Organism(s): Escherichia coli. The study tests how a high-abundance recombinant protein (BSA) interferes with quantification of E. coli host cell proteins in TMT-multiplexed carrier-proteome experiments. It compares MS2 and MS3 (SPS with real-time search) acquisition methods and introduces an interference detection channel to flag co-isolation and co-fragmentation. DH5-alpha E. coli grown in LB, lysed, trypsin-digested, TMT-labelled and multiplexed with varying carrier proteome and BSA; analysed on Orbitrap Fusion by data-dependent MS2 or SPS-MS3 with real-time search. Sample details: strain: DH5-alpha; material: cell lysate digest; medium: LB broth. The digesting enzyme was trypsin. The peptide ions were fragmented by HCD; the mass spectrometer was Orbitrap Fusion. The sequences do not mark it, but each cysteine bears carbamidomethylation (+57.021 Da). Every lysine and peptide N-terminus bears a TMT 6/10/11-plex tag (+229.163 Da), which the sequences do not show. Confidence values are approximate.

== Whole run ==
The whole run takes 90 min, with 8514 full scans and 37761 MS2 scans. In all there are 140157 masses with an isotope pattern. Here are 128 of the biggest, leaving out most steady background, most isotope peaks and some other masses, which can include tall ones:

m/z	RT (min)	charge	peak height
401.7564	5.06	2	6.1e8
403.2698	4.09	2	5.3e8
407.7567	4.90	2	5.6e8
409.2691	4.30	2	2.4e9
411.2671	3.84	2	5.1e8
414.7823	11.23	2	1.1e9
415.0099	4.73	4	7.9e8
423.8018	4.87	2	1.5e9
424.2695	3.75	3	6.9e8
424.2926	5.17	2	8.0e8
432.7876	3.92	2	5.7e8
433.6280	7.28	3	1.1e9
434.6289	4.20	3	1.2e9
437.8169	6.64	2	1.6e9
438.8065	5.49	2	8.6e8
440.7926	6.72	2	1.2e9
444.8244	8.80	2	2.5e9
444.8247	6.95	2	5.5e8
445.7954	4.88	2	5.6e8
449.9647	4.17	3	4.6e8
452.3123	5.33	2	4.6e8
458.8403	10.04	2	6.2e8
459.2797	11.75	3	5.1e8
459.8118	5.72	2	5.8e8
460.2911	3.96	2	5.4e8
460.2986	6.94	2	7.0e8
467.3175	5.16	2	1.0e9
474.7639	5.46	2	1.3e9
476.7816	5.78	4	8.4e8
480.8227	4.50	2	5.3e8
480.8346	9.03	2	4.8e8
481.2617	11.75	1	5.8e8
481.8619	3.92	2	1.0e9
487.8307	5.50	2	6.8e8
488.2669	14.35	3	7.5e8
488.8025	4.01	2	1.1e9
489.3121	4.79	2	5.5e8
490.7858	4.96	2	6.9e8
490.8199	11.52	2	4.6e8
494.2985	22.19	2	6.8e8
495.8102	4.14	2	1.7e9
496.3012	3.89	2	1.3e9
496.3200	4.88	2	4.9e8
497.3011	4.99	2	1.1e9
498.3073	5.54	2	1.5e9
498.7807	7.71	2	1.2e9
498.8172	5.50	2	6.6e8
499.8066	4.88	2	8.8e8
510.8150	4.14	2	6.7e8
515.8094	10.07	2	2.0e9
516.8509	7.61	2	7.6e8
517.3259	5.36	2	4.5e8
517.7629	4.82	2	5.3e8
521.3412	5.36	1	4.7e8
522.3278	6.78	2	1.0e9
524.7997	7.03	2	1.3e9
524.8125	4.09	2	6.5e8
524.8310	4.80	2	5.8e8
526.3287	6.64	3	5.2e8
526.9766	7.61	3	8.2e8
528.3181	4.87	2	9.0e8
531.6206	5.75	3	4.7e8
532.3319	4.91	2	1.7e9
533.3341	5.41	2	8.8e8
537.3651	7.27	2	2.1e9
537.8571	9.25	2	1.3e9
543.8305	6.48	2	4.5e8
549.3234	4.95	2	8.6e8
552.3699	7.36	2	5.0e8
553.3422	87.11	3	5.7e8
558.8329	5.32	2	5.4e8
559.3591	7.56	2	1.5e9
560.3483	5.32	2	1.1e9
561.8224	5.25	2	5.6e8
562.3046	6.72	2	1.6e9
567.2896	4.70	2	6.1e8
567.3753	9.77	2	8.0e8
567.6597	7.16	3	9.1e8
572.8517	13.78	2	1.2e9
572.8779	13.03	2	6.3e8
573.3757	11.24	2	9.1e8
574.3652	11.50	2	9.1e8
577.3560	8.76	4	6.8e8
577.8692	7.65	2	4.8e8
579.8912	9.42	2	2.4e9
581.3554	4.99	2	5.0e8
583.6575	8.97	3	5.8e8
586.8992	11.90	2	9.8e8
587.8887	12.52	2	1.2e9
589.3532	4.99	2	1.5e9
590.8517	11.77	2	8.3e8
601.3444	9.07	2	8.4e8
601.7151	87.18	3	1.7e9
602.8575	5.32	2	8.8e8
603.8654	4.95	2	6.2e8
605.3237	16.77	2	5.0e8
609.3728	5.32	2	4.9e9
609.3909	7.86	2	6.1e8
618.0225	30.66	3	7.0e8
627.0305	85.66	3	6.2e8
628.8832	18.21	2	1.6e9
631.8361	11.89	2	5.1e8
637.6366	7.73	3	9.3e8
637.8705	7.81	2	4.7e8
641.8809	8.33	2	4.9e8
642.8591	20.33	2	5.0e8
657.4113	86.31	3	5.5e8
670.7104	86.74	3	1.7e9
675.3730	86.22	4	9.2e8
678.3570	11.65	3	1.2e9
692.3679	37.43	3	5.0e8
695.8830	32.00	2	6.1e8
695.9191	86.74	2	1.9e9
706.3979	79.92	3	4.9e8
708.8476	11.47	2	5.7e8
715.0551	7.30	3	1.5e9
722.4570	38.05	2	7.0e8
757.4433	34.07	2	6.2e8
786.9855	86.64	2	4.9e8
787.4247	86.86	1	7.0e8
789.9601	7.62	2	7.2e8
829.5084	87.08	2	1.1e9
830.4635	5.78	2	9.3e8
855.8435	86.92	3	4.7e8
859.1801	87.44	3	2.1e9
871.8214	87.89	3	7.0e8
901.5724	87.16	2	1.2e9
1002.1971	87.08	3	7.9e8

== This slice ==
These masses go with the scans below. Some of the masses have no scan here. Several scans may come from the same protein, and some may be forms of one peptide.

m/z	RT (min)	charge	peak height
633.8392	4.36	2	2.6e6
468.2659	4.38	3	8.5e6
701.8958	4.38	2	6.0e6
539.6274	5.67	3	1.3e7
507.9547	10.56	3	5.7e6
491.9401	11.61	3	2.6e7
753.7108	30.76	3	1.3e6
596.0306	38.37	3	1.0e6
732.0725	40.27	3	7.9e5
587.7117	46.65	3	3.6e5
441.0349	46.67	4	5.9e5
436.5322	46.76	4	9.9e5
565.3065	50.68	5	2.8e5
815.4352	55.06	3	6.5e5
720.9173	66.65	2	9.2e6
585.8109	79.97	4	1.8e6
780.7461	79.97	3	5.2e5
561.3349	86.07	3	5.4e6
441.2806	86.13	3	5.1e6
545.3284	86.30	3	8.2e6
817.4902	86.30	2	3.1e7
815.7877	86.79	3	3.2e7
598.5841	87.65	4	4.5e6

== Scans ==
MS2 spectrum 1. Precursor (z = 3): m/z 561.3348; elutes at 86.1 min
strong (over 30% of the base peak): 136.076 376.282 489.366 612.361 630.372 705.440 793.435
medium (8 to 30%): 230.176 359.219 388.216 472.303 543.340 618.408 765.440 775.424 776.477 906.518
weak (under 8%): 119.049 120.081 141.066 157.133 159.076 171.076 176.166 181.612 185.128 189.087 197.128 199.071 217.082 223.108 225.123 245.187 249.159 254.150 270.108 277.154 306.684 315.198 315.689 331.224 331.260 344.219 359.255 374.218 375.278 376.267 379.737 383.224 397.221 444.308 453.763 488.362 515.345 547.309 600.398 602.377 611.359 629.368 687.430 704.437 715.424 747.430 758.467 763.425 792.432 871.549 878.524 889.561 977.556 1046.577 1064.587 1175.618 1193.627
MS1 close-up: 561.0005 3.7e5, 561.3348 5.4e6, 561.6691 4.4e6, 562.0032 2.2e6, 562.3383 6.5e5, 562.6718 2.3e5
What each peak is: 376.282 (y1 +K) | 489.366 (y2 +L) | 245.187 (y2^2) | 618.408 (y3 +E) | 705.440 (y4 +S) | 776.477 (y5 +A) | 889.561 (y6 +L) | 359.219 (b1 +E) | 472.303 (b2 +I) | 543.340 (b3 +A) | 630.372 (b4 +S) | 793.435 (b5 +Y) | 906.518 (b6 +L) | 977.556 (b7 +A) | 1064.587 (b8 +S) | 1193.627 (b9 +E) | 359.255 (y1-17) | 600.398 (y3-18) | 687.430 (y4-18) | 344.219 (y4-18^2) | 758.467 (y5-18) | 379.737 (y5-18^2) | 871.549 (y6-18) | 612.361 (b4-18) | 775.424 (b5-18) | 1046.577 (b8-18) | 1175.618 (b9-18) | 331.224 (a1) | 444.308 (a2) | 515.345 (a3) | 602.377 (a4) | 765.440 (a5) | 878.524 (a6) | 141.066 (AS-18 internal) | 157.133 (IA-28 internal) | 159.076 (AS internal) | 185.128 (IA internal) | 189.087 (SE-28 internal) | 199.071 (SE-18 internal) | 217.082 (SE internal) | 249.159 (YL-28 internal) | 277.154 (YL internal) | 136.076 (imm. Y)
Leading candidate: EIASYLASELK
Estimated confidence: almost certain, 99%

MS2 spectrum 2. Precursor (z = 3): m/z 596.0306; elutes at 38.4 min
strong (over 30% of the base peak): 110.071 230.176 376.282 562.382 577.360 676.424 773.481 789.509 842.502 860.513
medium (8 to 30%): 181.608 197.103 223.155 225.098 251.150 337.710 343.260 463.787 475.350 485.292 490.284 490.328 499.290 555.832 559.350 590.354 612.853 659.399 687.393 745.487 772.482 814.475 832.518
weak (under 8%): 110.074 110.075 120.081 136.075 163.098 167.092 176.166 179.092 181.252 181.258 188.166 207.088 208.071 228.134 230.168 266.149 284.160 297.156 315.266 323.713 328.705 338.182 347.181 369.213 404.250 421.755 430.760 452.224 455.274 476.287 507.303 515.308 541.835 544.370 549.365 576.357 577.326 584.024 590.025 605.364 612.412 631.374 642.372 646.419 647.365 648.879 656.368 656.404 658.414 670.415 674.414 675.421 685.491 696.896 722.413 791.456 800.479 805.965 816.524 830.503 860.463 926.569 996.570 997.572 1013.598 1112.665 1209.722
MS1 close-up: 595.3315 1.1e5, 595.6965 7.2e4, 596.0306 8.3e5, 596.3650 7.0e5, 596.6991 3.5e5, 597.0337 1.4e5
What each peak is: 376.282 (y1 +K) | 475.350 (y2 +V) | 562.382 (y3 +S) | 676.424 (y4 +N) | 789.509 (y5 +L) | 926.569 (y6 +H) | 463.787 (y6^2) | 1013.598 (y7 +S) | 507.303 (y7^2) | 1112.665 (y8 +V) | 1209.722 (y9 +P) | 605.364 (y9^2) | 648.879 (y10^2 +S) | 722.413 (y11^2 +F) | 343.260 (b1 +I) | 490.328 (b2 +F) | 577.360 (b3 +S) | 674.414 (b4 +P) | 773.481 (b5 +V) | 860.513 (b6 +S) | 997.572 (b7 +H) | 499.290 (b7^2) | 555.832 (b8^2 +L) | 612.853 (b9^2 +N) | 656.368 (b10^2 +S) | 544.370 (y3-18) | 658.414 (y4-18) | 659.399 (y4-17) | 772.482 (y5-17) | 455.274 (y6-17^2) | 996.570 (y7-17) | 559.350 (b3-18) | 656.404 (b4-18) | 842.502 (b6-18) | 490.284 (b7-18^2) | 647.365 (b10-18^2) | 696.896 (b11-18^2) | 315.266 (a1) | 549.365 (a3) | 646.419 (a4) | 745.487 (a5) | 832.518 (a6) | 590.025 (precursor-18^3) | 590.354 (precursor-17^3) | 197.103 (SH-28 internal) | 207.088 (SH-18 internal) | 223.155 (HL-28 internal) | 225.098 (SH internal) | 228.134 (LN internal) | 251.150 (HL internal) | 266.149 (SPV-18 internal) | 284.160 (SPV internal) | 338.182 (SHL internal) | 110.071 (imm. H) | 120.081 (imm. F)
Leading candidate: IFSPVSHLNSVK
Estimated confidence: almost certain, 99%

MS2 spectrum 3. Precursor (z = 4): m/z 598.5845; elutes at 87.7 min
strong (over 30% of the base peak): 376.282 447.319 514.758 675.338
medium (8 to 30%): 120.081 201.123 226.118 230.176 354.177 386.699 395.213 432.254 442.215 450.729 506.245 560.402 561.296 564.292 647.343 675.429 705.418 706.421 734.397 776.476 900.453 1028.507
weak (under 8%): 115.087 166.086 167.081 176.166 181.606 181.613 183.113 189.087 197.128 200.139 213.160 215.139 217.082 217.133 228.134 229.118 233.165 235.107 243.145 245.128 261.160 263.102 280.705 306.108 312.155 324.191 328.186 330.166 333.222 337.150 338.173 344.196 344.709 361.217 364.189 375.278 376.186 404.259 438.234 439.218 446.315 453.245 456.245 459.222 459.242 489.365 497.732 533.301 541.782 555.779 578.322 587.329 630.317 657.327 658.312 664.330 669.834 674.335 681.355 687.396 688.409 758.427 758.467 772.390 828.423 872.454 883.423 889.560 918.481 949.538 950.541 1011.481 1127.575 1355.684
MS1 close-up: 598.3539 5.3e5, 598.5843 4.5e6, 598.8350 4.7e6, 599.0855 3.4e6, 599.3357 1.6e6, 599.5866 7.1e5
What each peak is: 376.282 (y1 +K) | 447.319 (y2 +A) | 560.402 (y3 +L) | 280.705 (y3^2) | 675.429 (y4 +D) | 776.476 (y5 +T) | 889.560 (y6 +L) | 361.217 (b1 +M) | 432.254 (b2 +A) | 561.296 (b3 +E) | 675.338 (b4 +N) | 772.390 (b5 +P) | 900.453 (b6 +Q) | 1028.507 (b7 +Q) | 1127.575 (b8 +V) | 1355.684 (b10 +LD) | 758.467 (y5-18) | 657.327 (b4-18) | 658.312 (b4-17) | 883.423 (b6-17) | 1011.481 (b7-17) | 333.222 (a1) | 404.259 (a2) | 533.301 (a3) | 647.343 (a4) | 872.454 (a6) | 189.087 (TD-28 internal) | 197.128 (LT-18 internal) | 200.139 (QV-28 internal) | 201.123 (LD-28 internal) | 213.160 (VL internal) | 215.139 (LT internal) | 217.082 (TD internal) | 226.118 (PQ internal) | 228.134 (QV internal) | 229.118 (LD internal) | 233.165 (FL-28 internal) | 235.107 (DF-28 internal) | 261.160 (FL internal) | 263.102 (DF internal) | 120.081 (imm. F)
Leading candidate: MAENPQQVLDFLTDLAK
Estimated confidence: almost certain, 99%

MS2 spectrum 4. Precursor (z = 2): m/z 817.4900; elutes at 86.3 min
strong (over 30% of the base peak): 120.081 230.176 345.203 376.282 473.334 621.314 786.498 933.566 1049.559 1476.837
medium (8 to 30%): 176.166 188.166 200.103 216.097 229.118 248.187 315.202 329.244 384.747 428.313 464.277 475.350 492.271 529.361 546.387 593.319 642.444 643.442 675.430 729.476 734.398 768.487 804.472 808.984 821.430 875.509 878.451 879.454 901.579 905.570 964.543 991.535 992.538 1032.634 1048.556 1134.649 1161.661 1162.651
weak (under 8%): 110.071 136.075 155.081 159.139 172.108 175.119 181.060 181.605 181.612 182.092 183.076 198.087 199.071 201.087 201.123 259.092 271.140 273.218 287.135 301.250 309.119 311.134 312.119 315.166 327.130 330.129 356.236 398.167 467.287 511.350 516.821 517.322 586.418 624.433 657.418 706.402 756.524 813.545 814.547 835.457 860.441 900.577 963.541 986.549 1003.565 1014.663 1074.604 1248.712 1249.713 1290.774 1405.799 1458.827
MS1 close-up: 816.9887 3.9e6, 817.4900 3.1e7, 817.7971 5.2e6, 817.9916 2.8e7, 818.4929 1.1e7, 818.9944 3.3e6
What each peak is: 376.282 (y1 +K) | 473.334 (y2 +P) | 586.418 (y3 +L) | 643.442 (y4 +G) | 756.524 (y5 +I) | 813.545 (y6 +G) | 900.577 (y7 +S) | 345.203 (b1 +D) | 492.271 (b2 +F) | 621.314 (b3 +E) | 734.398 (b4 +L) | 821.430 (b5 +S) | 878.451 (b6 +G) | 991.535 (b7 +I) | 1048.556 (b8 +G) | 1161.661 (b9 +L) | 860.441 (b6-18) | 464.277 (a2) | 593.319 (a3) | 706.402 (a4) | 963.541 (a7) | 808.984 (precursor-17^2) | 120.081 (imm. F) | 814.547 (y6 M+1)
Leading candidate: DFELSGIGLPK
Estimated confidence: almost certain, 99%
Likely interfering peptide: VVTLSGFVESQAQAEEAVK, 3+, precursor 817.46. Ions: 428.313 (b2) | 475.350 (y2) | 529.361 (b3) | 546.387 (y3) | 642.444 (b4) | 675.430 (y4) | 729.476 (b5) | 786.498 (b6) | 804.472 (y5) | 875.509 (y6) | 933.566 (b7) | 1003.565 (y7) | 1032.634 (b8) | 1074.604 (y8) | 1248.712 (b10)

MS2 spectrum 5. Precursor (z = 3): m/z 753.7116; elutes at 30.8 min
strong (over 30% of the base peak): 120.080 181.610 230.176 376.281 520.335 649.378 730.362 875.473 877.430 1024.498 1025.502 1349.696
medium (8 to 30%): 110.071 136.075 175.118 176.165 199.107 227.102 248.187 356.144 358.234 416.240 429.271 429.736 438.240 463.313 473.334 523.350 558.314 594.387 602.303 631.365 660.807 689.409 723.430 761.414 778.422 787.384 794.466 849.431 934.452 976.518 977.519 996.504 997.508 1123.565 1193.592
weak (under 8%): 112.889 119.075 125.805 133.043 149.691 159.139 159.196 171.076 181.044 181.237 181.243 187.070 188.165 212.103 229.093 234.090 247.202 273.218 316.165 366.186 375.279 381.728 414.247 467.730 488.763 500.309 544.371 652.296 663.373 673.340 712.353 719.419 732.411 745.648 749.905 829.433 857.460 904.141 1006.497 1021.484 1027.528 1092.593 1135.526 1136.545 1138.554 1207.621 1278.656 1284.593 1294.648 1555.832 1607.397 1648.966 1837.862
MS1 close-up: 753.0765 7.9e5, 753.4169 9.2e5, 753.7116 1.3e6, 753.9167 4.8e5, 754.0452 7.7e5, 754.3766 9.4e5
What each peak is: 376.281 (y1 +K) | 463.313 (y2 +S) | 520.335 (y3 +G) | 649.378 (y4 +E) | 778.422 (y5 +E) | 875.473 (y6 +P) | 438.240 (y6^2) | 976.518 (y7 +T) | 488.763 (y7^2) | 1136.545 (y8 +C) | 358.234 (b1 +Q) | 429.271 (b2 +A) | 558.314 (b3 +E) | 730.362 (b5 +GD) | 877.430 (b6 +F) | 1024.498 (b7 +F) | 1123.565 (b8 +V) | 631.365 (y4-18) | 857.460 (y6-18) | 712.353 (b5-18) | 1006.497 (b7-18) | 849.431 (a6) | 996.504 (a7) | 199.107 (TP internal) | 227.102 (PE internal) | 120.080 (imm. F) | 133.043 (imm. C(cam)) | 977.519 (y7 M+1) | 1025.502 (b7 M+1)
Leading candidate: QAEGDFFVCTPEEGSK
Estimated confidence: almost certain, 99%

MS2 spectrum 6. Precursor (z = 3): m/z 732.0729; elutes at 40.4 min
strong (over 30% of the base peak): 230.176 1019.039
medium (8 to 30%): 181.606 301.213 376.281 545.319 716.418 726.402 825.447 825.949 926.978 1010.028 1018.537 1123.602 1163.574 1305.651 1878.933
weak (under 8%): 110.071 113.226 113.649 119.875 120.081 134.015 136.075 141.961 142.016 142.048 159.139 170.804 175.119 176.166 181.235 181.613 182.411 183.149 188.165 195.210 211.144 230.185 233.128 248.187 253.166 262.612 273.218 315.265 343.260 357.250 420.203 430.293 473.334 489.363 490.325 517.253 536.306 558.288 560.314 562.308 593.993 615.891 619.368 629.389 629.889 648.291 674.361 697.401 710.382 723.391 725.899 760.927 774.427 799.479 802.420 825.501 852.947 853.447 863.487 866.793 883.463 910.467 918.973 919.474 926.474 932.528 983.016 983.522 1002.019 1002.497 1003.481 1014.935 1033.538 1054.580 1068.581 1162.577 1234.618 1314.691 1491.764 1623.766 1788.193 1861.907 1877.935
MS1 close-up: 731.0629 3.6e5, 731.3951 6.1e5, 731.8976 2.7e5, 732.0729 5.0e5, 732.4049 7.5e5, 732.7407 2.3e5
What each peak is: 376.281 (y1 +K) | 490.325 (y2 +N) | 619.368 (y3 +E) | 716.418 (y4 +P) | 863.487 (y5 +F) | 1123.602 (y7 +PY) | 562.308 (y7^2) | 760.927 (y10^2 +QLR) | 825.447 (y11^2 +E) | 926.474 (y13^2 +SD) | 343.260 (b1 +I) | 430.293 (b2 +S) | 545.319 (b3 +D) | 674.361 (b4 +E) | 802.420 (b5 +Q) | 536.306 (b7^2 +LR) | 852.947 (b12^2) | 1054.580 (b7-17) | 1314.691 (b9-17) | 315.265 (a1) | 774.427 (a5) | 726.402 (precursor-17^3) | 120.081 (imm. F) | 136.075 (imm. Y) | 825.949 (y11^2 M+1) | 853.447 (b12^2 M+1)
Leading candidate: ISDEQLRPYFPENK
Estimated confidence: almost certain, 99%

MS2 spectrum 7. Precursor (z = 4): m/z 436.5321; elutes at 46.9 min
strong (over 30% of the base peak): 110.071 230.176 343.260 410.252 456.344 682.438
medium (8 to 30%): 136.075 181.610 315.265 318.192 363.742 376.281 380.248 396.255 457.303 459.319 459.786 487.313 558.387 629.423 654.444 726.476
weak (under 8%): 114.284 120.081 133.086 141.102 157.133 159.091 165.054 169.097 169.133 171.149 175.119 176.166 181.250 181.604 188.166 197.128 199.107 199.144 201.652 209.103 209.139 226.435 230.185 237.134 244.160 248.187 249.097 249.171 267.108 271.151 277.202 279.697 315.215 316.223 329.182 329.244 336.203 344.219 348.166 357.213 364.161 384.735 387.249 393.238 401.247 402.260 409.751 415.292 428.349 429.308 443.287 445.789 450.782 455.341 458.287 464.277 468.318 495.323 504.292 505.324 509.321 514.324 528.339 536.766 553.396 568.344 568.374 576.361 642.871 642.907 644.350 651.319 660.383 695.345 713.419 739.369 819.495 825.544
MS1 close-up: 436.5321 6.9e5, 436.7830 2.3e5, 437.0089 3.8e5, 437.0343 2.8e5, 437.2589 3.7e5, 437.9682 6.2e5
What each peak is: 376.281 (y1 +K) | 459.319 (y2 +T[-18.0106]) | 558.387 (y3 +V) | 279.697 (y3^2) | 629.423 (y4 +A) | 315.215 (y4^2) | 726.476 (y5 +P) | 363.742 (y5^2) | 825.544 (y6 +V) | 343.260 (b1 +I) | 456.344 (b2 +L) | 553.396 (b3 +P) | 682.438 (b4 +E) | 819.495 (b5 +H) | 410.252 (b5^2) | 459.786 (b6^2 +V) | 509.321 (b7^2 +V) | 642.907 (b10^2 +PAV) | 401.247 (b5-18^2) | 450.782 (b6-18^2) | 315.265 (a1) | 428.349 (a2) | 654.444 (a4) | 141.102 (PA-28 internal) | 169.097 (PA internal) | 169.133 (VP-28 internal) | 171.149 (VV-28 internal) | 197.128 (VP internal) | 199.144 (VV internal) | 209.139 (HV-28 internal) | 237.134 (HV internal) | 110.071 (imm. H)
Leading candidate: ILPEHVVPAVT[-18.0106]K
Estimated confidence: highly likely, 90%

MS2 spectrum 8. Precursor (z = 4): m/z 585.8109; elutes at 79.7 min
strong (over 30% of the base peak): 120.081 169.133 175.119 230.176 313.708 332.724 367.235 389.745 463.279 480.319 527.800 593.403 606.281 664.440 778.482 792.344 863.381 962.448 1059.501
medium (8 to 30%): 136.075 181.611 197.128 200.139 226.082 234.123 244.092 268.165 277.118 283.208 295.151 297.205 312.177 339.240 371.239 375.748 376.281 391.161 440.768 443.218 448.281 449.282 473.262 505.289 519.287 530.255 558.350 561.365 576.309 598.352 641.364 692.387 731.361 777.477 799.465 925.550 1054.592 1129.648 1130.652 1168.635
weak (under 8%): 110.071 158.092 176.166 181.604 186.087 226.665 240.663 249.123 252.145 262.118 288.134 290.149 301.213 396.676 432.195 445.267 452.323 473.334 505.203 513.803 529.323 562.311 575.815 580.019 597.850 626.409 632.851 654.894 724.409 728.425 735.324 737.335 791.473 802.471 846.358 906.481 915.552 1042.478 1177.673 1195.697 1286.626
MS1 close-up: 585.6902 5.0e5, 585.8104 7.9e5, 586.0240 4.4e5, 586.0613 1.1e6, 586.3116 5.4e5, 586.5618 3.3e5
What each peak is: 175.119 (y1 +R) | 312.177 (y2 +H) | 443.218 (y3 +M) | 606.281 (y4 +Y) | 735.324 (y5 +E) | 792.344 (y6 +G) | 396.676 (y6^2) | 863.381 (y7 +A) | 432.195 (y7^2) | 962.448 (y8 +V) | 1059.501 (y9 +P) | 530.255 (y9^2) | 1286.626 (y11 +NL) | 367.235 (b1 +H) | 480.319 (b2 +I) | 240.663 (b2^2) | 593.403 (b3 +L) | 297.205 (b3^2) | 664.440 (b4 +A) | 332.724 (b4^2) | 778.482 (b5 +N) | 389.745 (b5^2) | 925.550 (b6 +F) | 463.279 (b6^2) | 1054.592 (b7 +E) | 527.800 (b7^2) | 1168.635 (b8 +N) | 641.364 (b9^2 +L) | 158.092 (y1-17) | 295.151 (y2-17) | 846.358 (y7-17) | 1042.478 (y9-17) | 519.287 (b7-17^2) | 575.815 (b8-18^2) | 576.309 (b8-17^2) | 632.851 (b9-17^2) | 339.240 (a1) | 452.323 (a2) | 169.133 (PV-28 internal) | 186.087 (AN internal) | 197.128 (PV internal) | 226.082 (EN-18 internal) | 234.123 (NF-28 internal) | 244.092 (EN internal) | 249.123 (FE-28 internal) | 262.118 (NF internal) | 268.165 (PVA internal) | 277.118 (FE internal) | 391.161 (NFE internal) | 505.203 (NFEN internal) | 110.071 (imm. H) | 120.081 (imm. F) | 136.075 (imm. Y)
Leading candidate: HILANFENLPVAGEYMHR
Estimated confidence: almost certain, 99%
Likely interfering peptide: AFLPGSLVDVRPVR, 3+, precursor 585.69. Ions: 371.239 (y3) | 561.365 (b3) | 626.409 (y5) | 802.471 (b6) | 915.552 (b7) | 1129.648 (b9)

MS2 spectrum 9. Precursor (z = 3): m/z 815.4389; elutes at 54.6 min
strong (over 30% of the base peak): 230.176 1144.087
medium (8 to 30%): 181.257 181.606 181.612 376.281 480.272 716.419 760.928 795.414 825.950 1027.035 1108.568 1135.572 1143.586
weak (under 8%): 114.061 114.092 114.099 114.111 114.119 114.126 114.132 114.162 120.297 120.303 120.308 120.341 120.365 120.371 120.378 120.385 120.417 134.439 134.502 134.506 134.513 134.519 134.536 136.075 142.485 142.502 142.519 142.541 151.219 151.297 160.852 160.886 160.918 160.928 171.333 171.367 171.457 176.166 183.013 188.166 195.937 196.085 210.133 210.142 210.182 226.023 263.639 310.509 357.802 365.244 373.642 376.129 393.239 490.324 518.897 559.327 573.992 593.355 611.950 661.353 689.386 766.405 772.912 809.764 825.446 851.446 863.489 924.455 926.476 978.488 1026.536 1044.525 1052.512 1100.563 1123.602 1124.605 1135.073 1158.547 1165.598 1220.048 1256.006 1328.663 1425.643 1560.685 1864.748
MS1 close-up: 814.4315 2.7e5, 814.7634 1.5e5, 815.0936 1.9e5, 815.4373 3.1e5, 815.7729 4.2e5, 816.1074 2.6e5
Relative to scan 6, this peptide measures about 250.10 Da heavier. The peaks in common include scan 6's y1, y2, y4, y5, y7, y10^2, y11^2 and y13^2. Shifted by that mass, divided by the ion's charge: scan 6's b1 to 593.355 (b3 here), b3 to 795.414 (b5 here), b4 to 924.455 (b6 here), b5 to 1052.512 (b7 here), b7^2 to 661.353 (b9^2 here).
What each peak is: 376.281 (y1 +K) | 490.324 (y2 +N) | 716.419 (y4 +PE) | 863.489 (y5 +F) | 1026.536 (y6 +Y) | 1123.602 (y7 +P) | 760.928 (y10^2 +QLR) | 825.446 (y11^2 +E) | 926.476 (y13^2 +SD) | 393.239 (b1 +Y) | 480.272 (b2 +S) | 593.355 (b3 +I) | 795.414 (b5 +SD) | 924.455 (b6 +E) | 1052.512 (b7 +Q) | 1165.598 (b8 +L) | 661.353 (b9^2 +R) | 365.244 (a1) | 809.764 (precursor-17^3) | 136.075 (imm. Y)
Leading candidate: YSISDEQLRPYFPENK
Estimated confidence: almost certain, 99%

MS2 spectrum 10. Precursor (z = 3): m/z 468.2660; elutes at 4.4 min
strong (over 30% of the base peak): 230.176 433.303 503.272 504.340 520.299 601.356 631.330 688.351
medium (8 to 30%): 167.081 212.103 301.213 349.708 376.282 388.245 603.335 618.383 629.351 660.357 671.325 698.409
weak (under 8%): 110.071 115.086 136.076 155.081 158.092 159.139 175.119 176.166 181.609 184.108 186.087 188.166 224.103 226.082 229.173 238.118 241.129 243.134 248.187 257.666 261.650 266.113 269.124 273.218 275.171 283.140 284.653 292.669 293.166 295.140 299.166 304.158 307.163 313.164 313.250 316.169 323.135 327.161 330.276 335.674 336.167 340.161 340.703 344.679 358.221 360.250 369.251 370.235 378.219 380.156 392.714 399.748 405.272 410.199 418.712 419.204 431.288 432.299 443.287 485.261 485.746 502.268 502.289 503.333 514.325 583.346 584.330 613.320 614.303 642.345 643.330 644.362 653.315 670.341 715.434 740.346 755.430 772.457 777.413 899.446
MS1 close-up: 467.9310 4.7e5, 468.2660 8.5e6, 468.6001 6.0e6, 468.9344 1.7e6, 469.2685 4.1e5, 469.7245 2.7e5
What each peak is: 376.282 (y1 +K) | 433.303 (y2 +G) | 504.340 (y3 +A) | 618.383 (y4 +N) | 715.434 (y5 +P) | 358.221 (y5^2) | 772.457 (y6 +G) | 301.213 (b1 +A) | 388.245 (b2 +S) | 503.272 (b3 +D) | 631.330 (b4 +Q) | 688.351 (b5 +G) | 899.446 (b7 +PN) | 601.356 (y4-17) | 698.409 (y5-17) | 349.708 (y5-17^2) | 755.430 (y6-17) | 378.219 (y6-17^2) | 370.235 (b2-18) | 485.261 (b3-18) | 613.320 (b4-18) | 614.303 (b4-17) | 670.341 (b5-18) | 671.325 (b5-17) | 273.218 (a1) | 360.250 (a2) | 603.335 (a4) | 660.357 (a5) | 155.081 (GP internal) | 158.092 (QG-28 internal) | 184.108 (PN-28 internal) | 186.087 (QG internal) | 212.103 (PN internal)
Leading candidate: ASDQGPNAGK
Estimated confidence: almost certain, 99%

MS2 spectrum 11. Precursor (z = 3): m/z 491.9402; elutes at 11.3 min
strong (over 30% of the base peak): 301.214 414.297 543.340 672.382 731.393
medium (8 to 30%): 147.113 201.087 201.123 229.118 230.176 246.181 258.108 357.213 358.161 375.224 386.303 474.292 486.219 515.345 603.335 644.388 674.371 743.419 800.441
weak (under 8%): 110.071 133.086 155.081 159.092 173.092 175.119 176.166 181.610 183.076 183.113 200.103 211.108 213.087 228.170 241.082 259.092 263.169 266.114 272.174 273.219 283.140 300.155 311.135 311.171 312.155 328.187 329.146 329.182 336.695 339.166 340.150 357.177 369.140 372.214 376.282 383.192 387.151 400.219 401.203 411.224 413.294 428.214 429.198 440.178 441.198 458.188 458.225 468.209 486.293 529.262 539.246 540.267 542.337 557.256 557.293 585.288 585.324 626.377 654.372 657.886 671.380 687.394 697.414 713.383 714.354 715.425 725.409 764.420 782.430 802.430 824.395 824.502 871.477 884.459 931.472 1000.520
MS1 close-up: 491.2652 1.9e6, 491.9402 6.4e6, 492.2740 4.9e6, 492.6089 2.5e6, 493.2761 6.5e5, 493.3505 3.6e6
What each peak is: 175.119 (y1 +R) | 931.472 (y8) | 301.214 (b1 +A) | 414.297 (b2 +L) | 543.340 (b3 +E) | 672.382 (b4 +E) | 743.419 (b5 +A) | 400.219 (y3-17) | 529.262 (y4-17) | 714.354 (y6-17) | 654.372 (b4-18) | 725.409 (b5-18) | 273.219 (a1) | 386.303 (a2) | 515.345 (a3) | 644.388 (a4) | 715.425 (a5)
Leading candidate: ALEEANAELER
Estimated confidence: more likely than not, 70%

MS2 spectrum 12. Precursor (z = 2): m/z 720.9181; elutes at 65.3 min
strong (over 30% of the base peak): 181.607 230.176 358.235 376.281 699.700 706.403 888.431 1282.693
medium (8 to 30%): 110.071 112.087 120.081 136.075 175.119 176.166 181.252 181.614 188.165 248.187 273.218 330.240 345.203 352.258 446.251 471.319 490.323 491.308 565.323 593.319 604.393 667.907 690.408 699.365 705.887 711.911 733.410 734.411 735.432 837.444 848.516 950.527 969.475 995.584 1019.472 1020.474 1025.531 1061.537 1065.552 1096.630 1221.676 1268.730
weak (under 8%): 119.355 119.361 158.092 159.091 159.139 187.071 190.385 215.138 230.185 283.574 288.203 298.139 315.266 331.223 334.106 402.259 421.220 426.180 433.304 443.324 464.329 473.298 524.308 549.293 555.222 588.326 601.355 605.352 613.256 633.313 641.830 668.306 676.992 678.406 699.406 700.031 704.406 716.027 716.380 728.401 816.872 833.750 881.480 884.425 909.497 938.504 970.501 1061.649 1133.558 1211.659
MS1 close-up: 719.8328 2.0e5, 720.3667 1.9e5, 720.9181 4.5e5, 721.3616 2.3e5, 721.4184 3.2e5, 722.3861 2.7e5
What each peak is: 376.281 (y1 +K) | 491.308 (y2 +D) | 604.393 (y3 +I) | 735.432 (y4 +M) | 848.516 (y5 +L) | 995.584 (y6 +F) | 1096.630 (y7 +T) | 345.203 (b1 +D) | 446.251 (b2 +T) | 593.319 (b3 +F) | 706.403 (b4 +L) | 837.444 (b5 +M) | 950.527 (b6 +I) | 1065.552 (b7 +D) | 473.298 (y2-18) | 565.323 (a3) | 678.406 (a4) | 711.911 (precursor-18^2) | 120.081 (imm. F)
Leading candidate: DTFLMIDK
Estimated confidence: almost certain, 99%

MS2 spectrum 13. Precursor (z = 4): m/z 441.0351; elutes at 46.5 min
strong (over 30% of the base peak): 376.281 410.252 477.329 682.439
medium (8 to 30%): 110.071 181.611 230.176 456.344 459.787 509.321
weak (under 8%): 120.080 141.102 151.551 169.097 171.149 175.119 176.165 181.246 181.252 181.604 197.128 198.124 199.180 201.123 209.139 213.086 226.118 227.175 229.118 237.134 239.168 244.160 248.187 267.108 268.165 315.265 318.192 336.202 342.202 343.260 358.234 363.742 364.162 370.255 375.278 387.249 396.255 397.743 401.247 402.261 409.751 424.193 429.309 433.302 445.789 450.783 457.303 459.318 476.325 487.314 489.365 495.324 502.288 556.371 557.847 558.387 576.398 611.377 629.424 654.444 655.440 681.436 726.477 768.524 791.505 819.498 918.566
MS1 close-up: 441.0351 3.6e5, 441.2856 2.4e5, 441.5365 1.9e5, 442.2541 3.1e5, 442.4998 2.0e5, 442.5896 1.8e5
Against scan 7, this peptide measures about 18.01 Da heavier. Shared peaks include that scan's b1, b2, b4, b5, b5^2, b6^2, b7^2 and y1. Shifted by that mass: scan 7's y2 to 477.329, y3 to 576.398.
What each peak is: 376.281 (y1 +K) | 477.329 (y2 +T) | 239.168 (y2^2) | 576.398 (y3 +V) | 343.260 (b1 +I) | 456.344 (b2 +L) | 682.439 (b4 +PE) | 819.498 (b5 +H) | 410.252 (b5^2) | 918.566 (b6 +V) | 459.787 (b6^2) | 509.321 (b7^2 +V) | 557.847 (b8^2 +P) | 459.318 (y2-18) | 558.387 (y3-18) | 629.424 (y4-18) | 726.477 (y5-18) | 363.742 (y5-18^2) | 401.247 (b5-18^2) | 450.783 (b6-18^2) | 315.265 (a1) | 654.444 (a4) | 791.505 (a5) | 141.102 (PA-28 internal) | 169.097 (PA internal) | 201.123 (VT internal) | 209.139 (HV-28 internal) | 237.134 (HV internal) | 364.162 (PEH internal) | 110.071 (imm. H)
Leading candidate: ILPEHVVPAVTK
Estimated confidence: almost certain, 99%

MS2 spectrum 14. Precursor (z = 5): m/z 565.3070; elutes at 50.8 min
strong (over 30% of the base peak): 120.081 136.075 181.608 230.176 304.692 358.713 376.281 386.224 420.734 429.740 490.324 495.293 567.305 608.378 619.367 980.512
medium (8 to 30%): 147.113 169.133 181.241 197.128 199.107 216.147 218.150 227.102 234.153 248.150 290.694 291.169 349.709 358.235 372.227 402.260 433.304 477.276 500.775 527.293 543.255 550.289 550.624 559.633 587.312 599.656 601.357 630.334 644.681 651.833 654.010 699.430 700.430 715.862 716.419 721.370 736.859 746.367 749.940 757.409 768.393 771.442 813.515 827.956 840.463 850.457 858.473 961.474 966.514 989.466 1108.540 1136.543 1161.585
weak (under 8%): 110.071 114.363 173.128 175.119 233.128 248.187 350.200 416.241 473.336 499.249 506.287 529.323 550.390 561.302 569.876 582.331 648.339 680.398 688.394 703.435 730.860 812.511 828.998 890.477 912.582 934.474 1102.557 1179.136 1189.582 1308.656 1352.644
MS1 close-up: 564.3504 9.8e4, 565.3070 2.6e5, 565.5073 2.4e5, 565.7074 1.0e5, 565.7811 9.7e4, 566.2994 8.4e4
Compared with scan 9, the neutral mass is about 378.20 Da heavier. Recurring here: scan 9's y1, y2 and y4. Shifted by that mass, divided by the ion's charge: scan 9's b1 to 771.442 (b4 here), b2 to 858.473 (b5 here), b9^2 to 850.457 (b12^2 here).
What each peak is: 376.281 (y1 +K) | 490.324 (y2 +N) | 619.367 (y3 +E) | 716.419 (y4 +P) | 358.713 (y4^2) | 358.235 (b1 +Q) | 495.293 (b2 +H) | 248.150 (b2^2) | 608.378 (b3 +L) | 304.692 (b3^2) | 771.442 (b4 +Y) | 386.224 (b4^2) | 858.473 (b5 +S) | 429.740 (b5^2) | 587.312 (b8^2 +ISD) | 651.833 (b9^2 +E) | 715.862 (b10^2 +Q) | 850.457 (b12^2 +LR) | 567.305 (b12^3) | 599.656 (b13^3 +P) | 980.512 (b14^2 +Y) | 654.010 (b14^3) | 601.357 (y3-18) | 349.709 (y4-18^2) | 350.200 (y4-17^2) | 688.394 (y9-17^2) | 477.276 (b2-18) | 840.463 (b5-18) | 420.734 (b5-18^2) | 890.477 (b13-17^2) | 199.107 (PE-28 internal) | 227.102 (PE internal) | 527.293 (EQLR internal) | 110.071 (imm. H) | 120.081 (imm. F) | 136.075 (imm. Y)
Leading candidate: QHLYSISDEQLRPYFPENK
Estimated confidence: almost certain, 99%

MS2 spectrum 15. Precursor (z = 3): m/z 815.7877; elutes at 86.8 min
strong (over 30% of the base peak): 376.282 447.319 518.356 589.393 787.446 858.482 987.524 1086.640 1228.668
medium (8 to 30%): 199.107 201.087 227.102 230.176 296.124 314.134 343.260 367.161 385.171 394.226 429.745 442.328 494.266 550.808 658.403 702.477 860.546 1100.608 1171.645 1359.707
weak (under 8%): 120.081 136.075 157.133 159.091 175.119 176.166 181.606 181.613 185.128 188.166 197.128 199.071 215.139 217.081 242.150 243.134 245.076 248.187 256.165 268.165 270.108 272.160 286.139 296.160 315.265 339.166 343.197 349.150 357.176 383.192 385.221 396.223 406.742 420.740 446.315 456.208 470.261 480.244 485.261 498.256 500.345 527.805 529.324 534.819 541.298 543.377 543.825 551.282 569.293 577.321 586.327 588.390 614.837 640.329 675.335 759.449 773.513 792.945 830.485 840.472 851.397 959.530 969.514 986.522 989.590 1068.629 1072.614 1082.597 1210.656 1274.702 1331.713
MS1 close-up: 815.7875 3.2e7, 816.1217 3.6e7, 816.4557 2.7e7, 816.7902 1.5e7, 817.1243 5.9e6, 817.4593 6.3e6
What each peak is: 376.282 (y1 +K) | 447.319 (y2 +A) | 518.356 (y3 +A) | 589.393 (y4 +A) | 702.477 (y5 +L) | 773.513 (y6 +A) | 860.546 (y7 +S) | 989.590 (y8 +E) | 1086.640 (y9 +P) | 543.825 (y9^2) | 1274.702 (y11 +GM) | 343.260 (b1 +L) | 442.328 (b2 +V) | 543.377 (b3 +T) | 658.403 (b4 +D) | 787.446 (b5 +E) | 858.482 (b6 +A) | 987.524 (b7 +E) | 1100.608 (b8 +L) | 1171.645 (b9 +A) | 1228.668 (b10 +G) | 1359.707 (b11 +M) | 500.345 (y3-18) | 1068.629 (y9-18) | 534.819 (y9-18^2) | 840.472 (b6-18) | 969.514 (b7-18) | 1082.597 (b8-18) | 1210.656 (b10-18) | 315.265 (a1) | 759.449 (a5) | 830.485 (a6) | 959.530 (a7) | 1072.614 (a8) | 1331.713 (a11) | 157.133 (LA-28 internal) | 185.128 (LA internal) | 199.071 (TD-18 internal) | 199.107 (PE-28 internal) | 201.087 (EA internal) | 215.139 (EL-28 internal) | 217.081 (TD internal) | 227.102 (PE internal) | 242.150 (LAG internal) | 243.134 (EL internal) | 245.076 (DE internal) | 256.165 (ALA internal) | 272.160 (SAL internal) | 296.124 (PES-18 internal) | 314.134 (PES internal) | 385.171 (PESA internal) | 498.256 (PESAL internal) | 569.293 (PESALA internal)
Leading candidate: LVTDEAELAGMPESALAAAK
Estimated confidence: almost certain, 99%

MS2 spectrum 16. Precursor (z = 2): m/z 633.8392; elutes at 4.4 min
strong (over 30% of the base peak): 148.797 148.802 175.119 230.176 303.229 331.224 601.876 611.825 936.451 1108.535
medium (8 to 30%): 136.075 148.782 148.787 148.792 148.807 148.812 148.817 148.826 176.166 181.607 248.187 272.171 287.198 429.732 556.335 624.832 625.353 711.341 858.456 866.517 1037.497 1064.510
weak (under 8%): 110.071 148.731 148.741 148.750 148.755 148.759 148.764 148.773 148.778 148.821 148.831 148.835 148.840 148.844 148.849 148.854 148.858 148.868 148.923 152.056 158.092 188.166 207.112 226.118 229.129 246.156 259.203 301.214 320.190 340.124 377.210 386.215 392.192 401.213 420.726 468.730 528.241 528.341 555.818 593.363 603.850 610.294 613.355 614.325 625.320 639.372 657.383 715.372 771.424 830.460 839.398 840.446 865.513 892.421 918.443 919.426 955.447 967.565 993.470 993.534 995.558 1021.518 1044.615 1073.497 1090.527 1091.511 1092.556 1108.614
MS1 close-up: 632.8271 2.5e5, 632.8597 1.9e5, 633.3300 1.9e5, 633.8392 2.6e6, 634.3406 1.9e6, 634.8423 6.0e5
What each peak is: 175.119 (y1 +R) | 246.156 (y2 +A) | 610.294 (y5 +NSY) | 711.341 (y6 +T) | 839.398 (y7 +Q) | 936.451 (y8 +P) | 468.730 (y8^2) | 331.224 (b1 +T) | 556.335 (b3 +PQ) | 657.383 (b4 +T) | 771.424 (b5 +N) | 858.456 (b6 +S) | 1021.518 (b7 +Y) | 1092.556 (b8 +A) | 158.092 (y1-17) | 229.129 (y2-17) | 392.192 (y3-17) | 918.443 (y8-18) | 919.426 (y8-17) | 639.372 (b4-18) | 840.446 (b6-18) | 303.229 (a1) | 528.341 (a3) | 830.460 (a6) | 624.832 (precursor-18^2) | 625.320 (precursor-17^2) | 528.241 (PQTNS internal) | 136.075 (imm. Y)
Leading candidate: TPQTNSYAR
Estimated confidence: almost certain, 99%

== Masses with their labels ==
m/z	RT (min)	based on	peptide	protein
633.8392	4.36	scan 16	TPQTNSYAR	hemG
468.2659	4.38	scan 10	ASDQGPNAGK	prlC
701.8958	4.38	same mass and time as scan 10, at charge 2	ASDQGPNAGK	prlC
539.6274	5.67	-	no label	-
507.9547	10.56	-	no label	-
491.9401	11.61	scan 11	ALEEANAELER (uncertain)	-
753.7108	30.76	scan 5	QAEGDFFVCTPEEGSK	dld
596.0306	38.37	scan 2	IFSPVSHLNSVK	prlC
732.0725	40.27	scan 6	ISDEQLRPYFPENK	prlC
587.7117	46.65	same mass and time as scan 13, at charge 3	ILPEHVVPAVTK	prlC
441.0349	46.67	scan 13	ILPEHVVPAVTK	prlC
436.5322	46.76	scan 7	ILPEHVVPAVT[-18.0106]K	prlC
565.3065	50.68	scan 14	QHLYSISDEQLRPYFPENK	prlC
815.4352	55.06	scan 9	YSISDEQLRPYFPENK	prlC
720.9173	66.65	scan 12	DTFLMIDK	dld
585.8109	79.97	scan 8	HILANFENLPVAGEYMHR	dld
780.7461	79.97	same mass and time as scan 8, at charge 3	HILANFENLPVAGEYMHR	dld
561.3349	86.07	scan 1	EIASYLASELK	hemG
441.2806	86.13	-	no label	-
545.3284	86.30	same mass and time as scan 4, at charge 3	DFELSGIGLPK	prlC
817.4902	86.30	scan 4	DFELSGIGLPK	prlC
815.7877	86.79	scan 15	LVTDEAELAGMPESALAAAK	prlC
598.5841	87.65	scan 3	MAENPQQVLDFLTDLAK	prlC

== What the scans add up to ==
- Scans 1 and 16: 2 peptides of Protoporphyrinogen IX dehydrogenase [quinone] (hemG, P0ACB6). These scans cover residues 16-26 and 98-106 of its 181 residues.
- Scans 2, 3, 4, 6, 7, 9, 10, 13, 14 and 15: 9 peptides of Oligopeptidase A (prlC, P27298). These scans cover residues 17-28, 66-77, 136-146, 180-199, 243-252, 287-303 and 343-361 of its 680 residues.
- Scans 5, 8 and 12: 3 peptides of Quinone-dependent D-lactate dehydrogenase (dld, P06149). These scans cover residues 295-312, 324-331 and 414-429 of its 571 residues.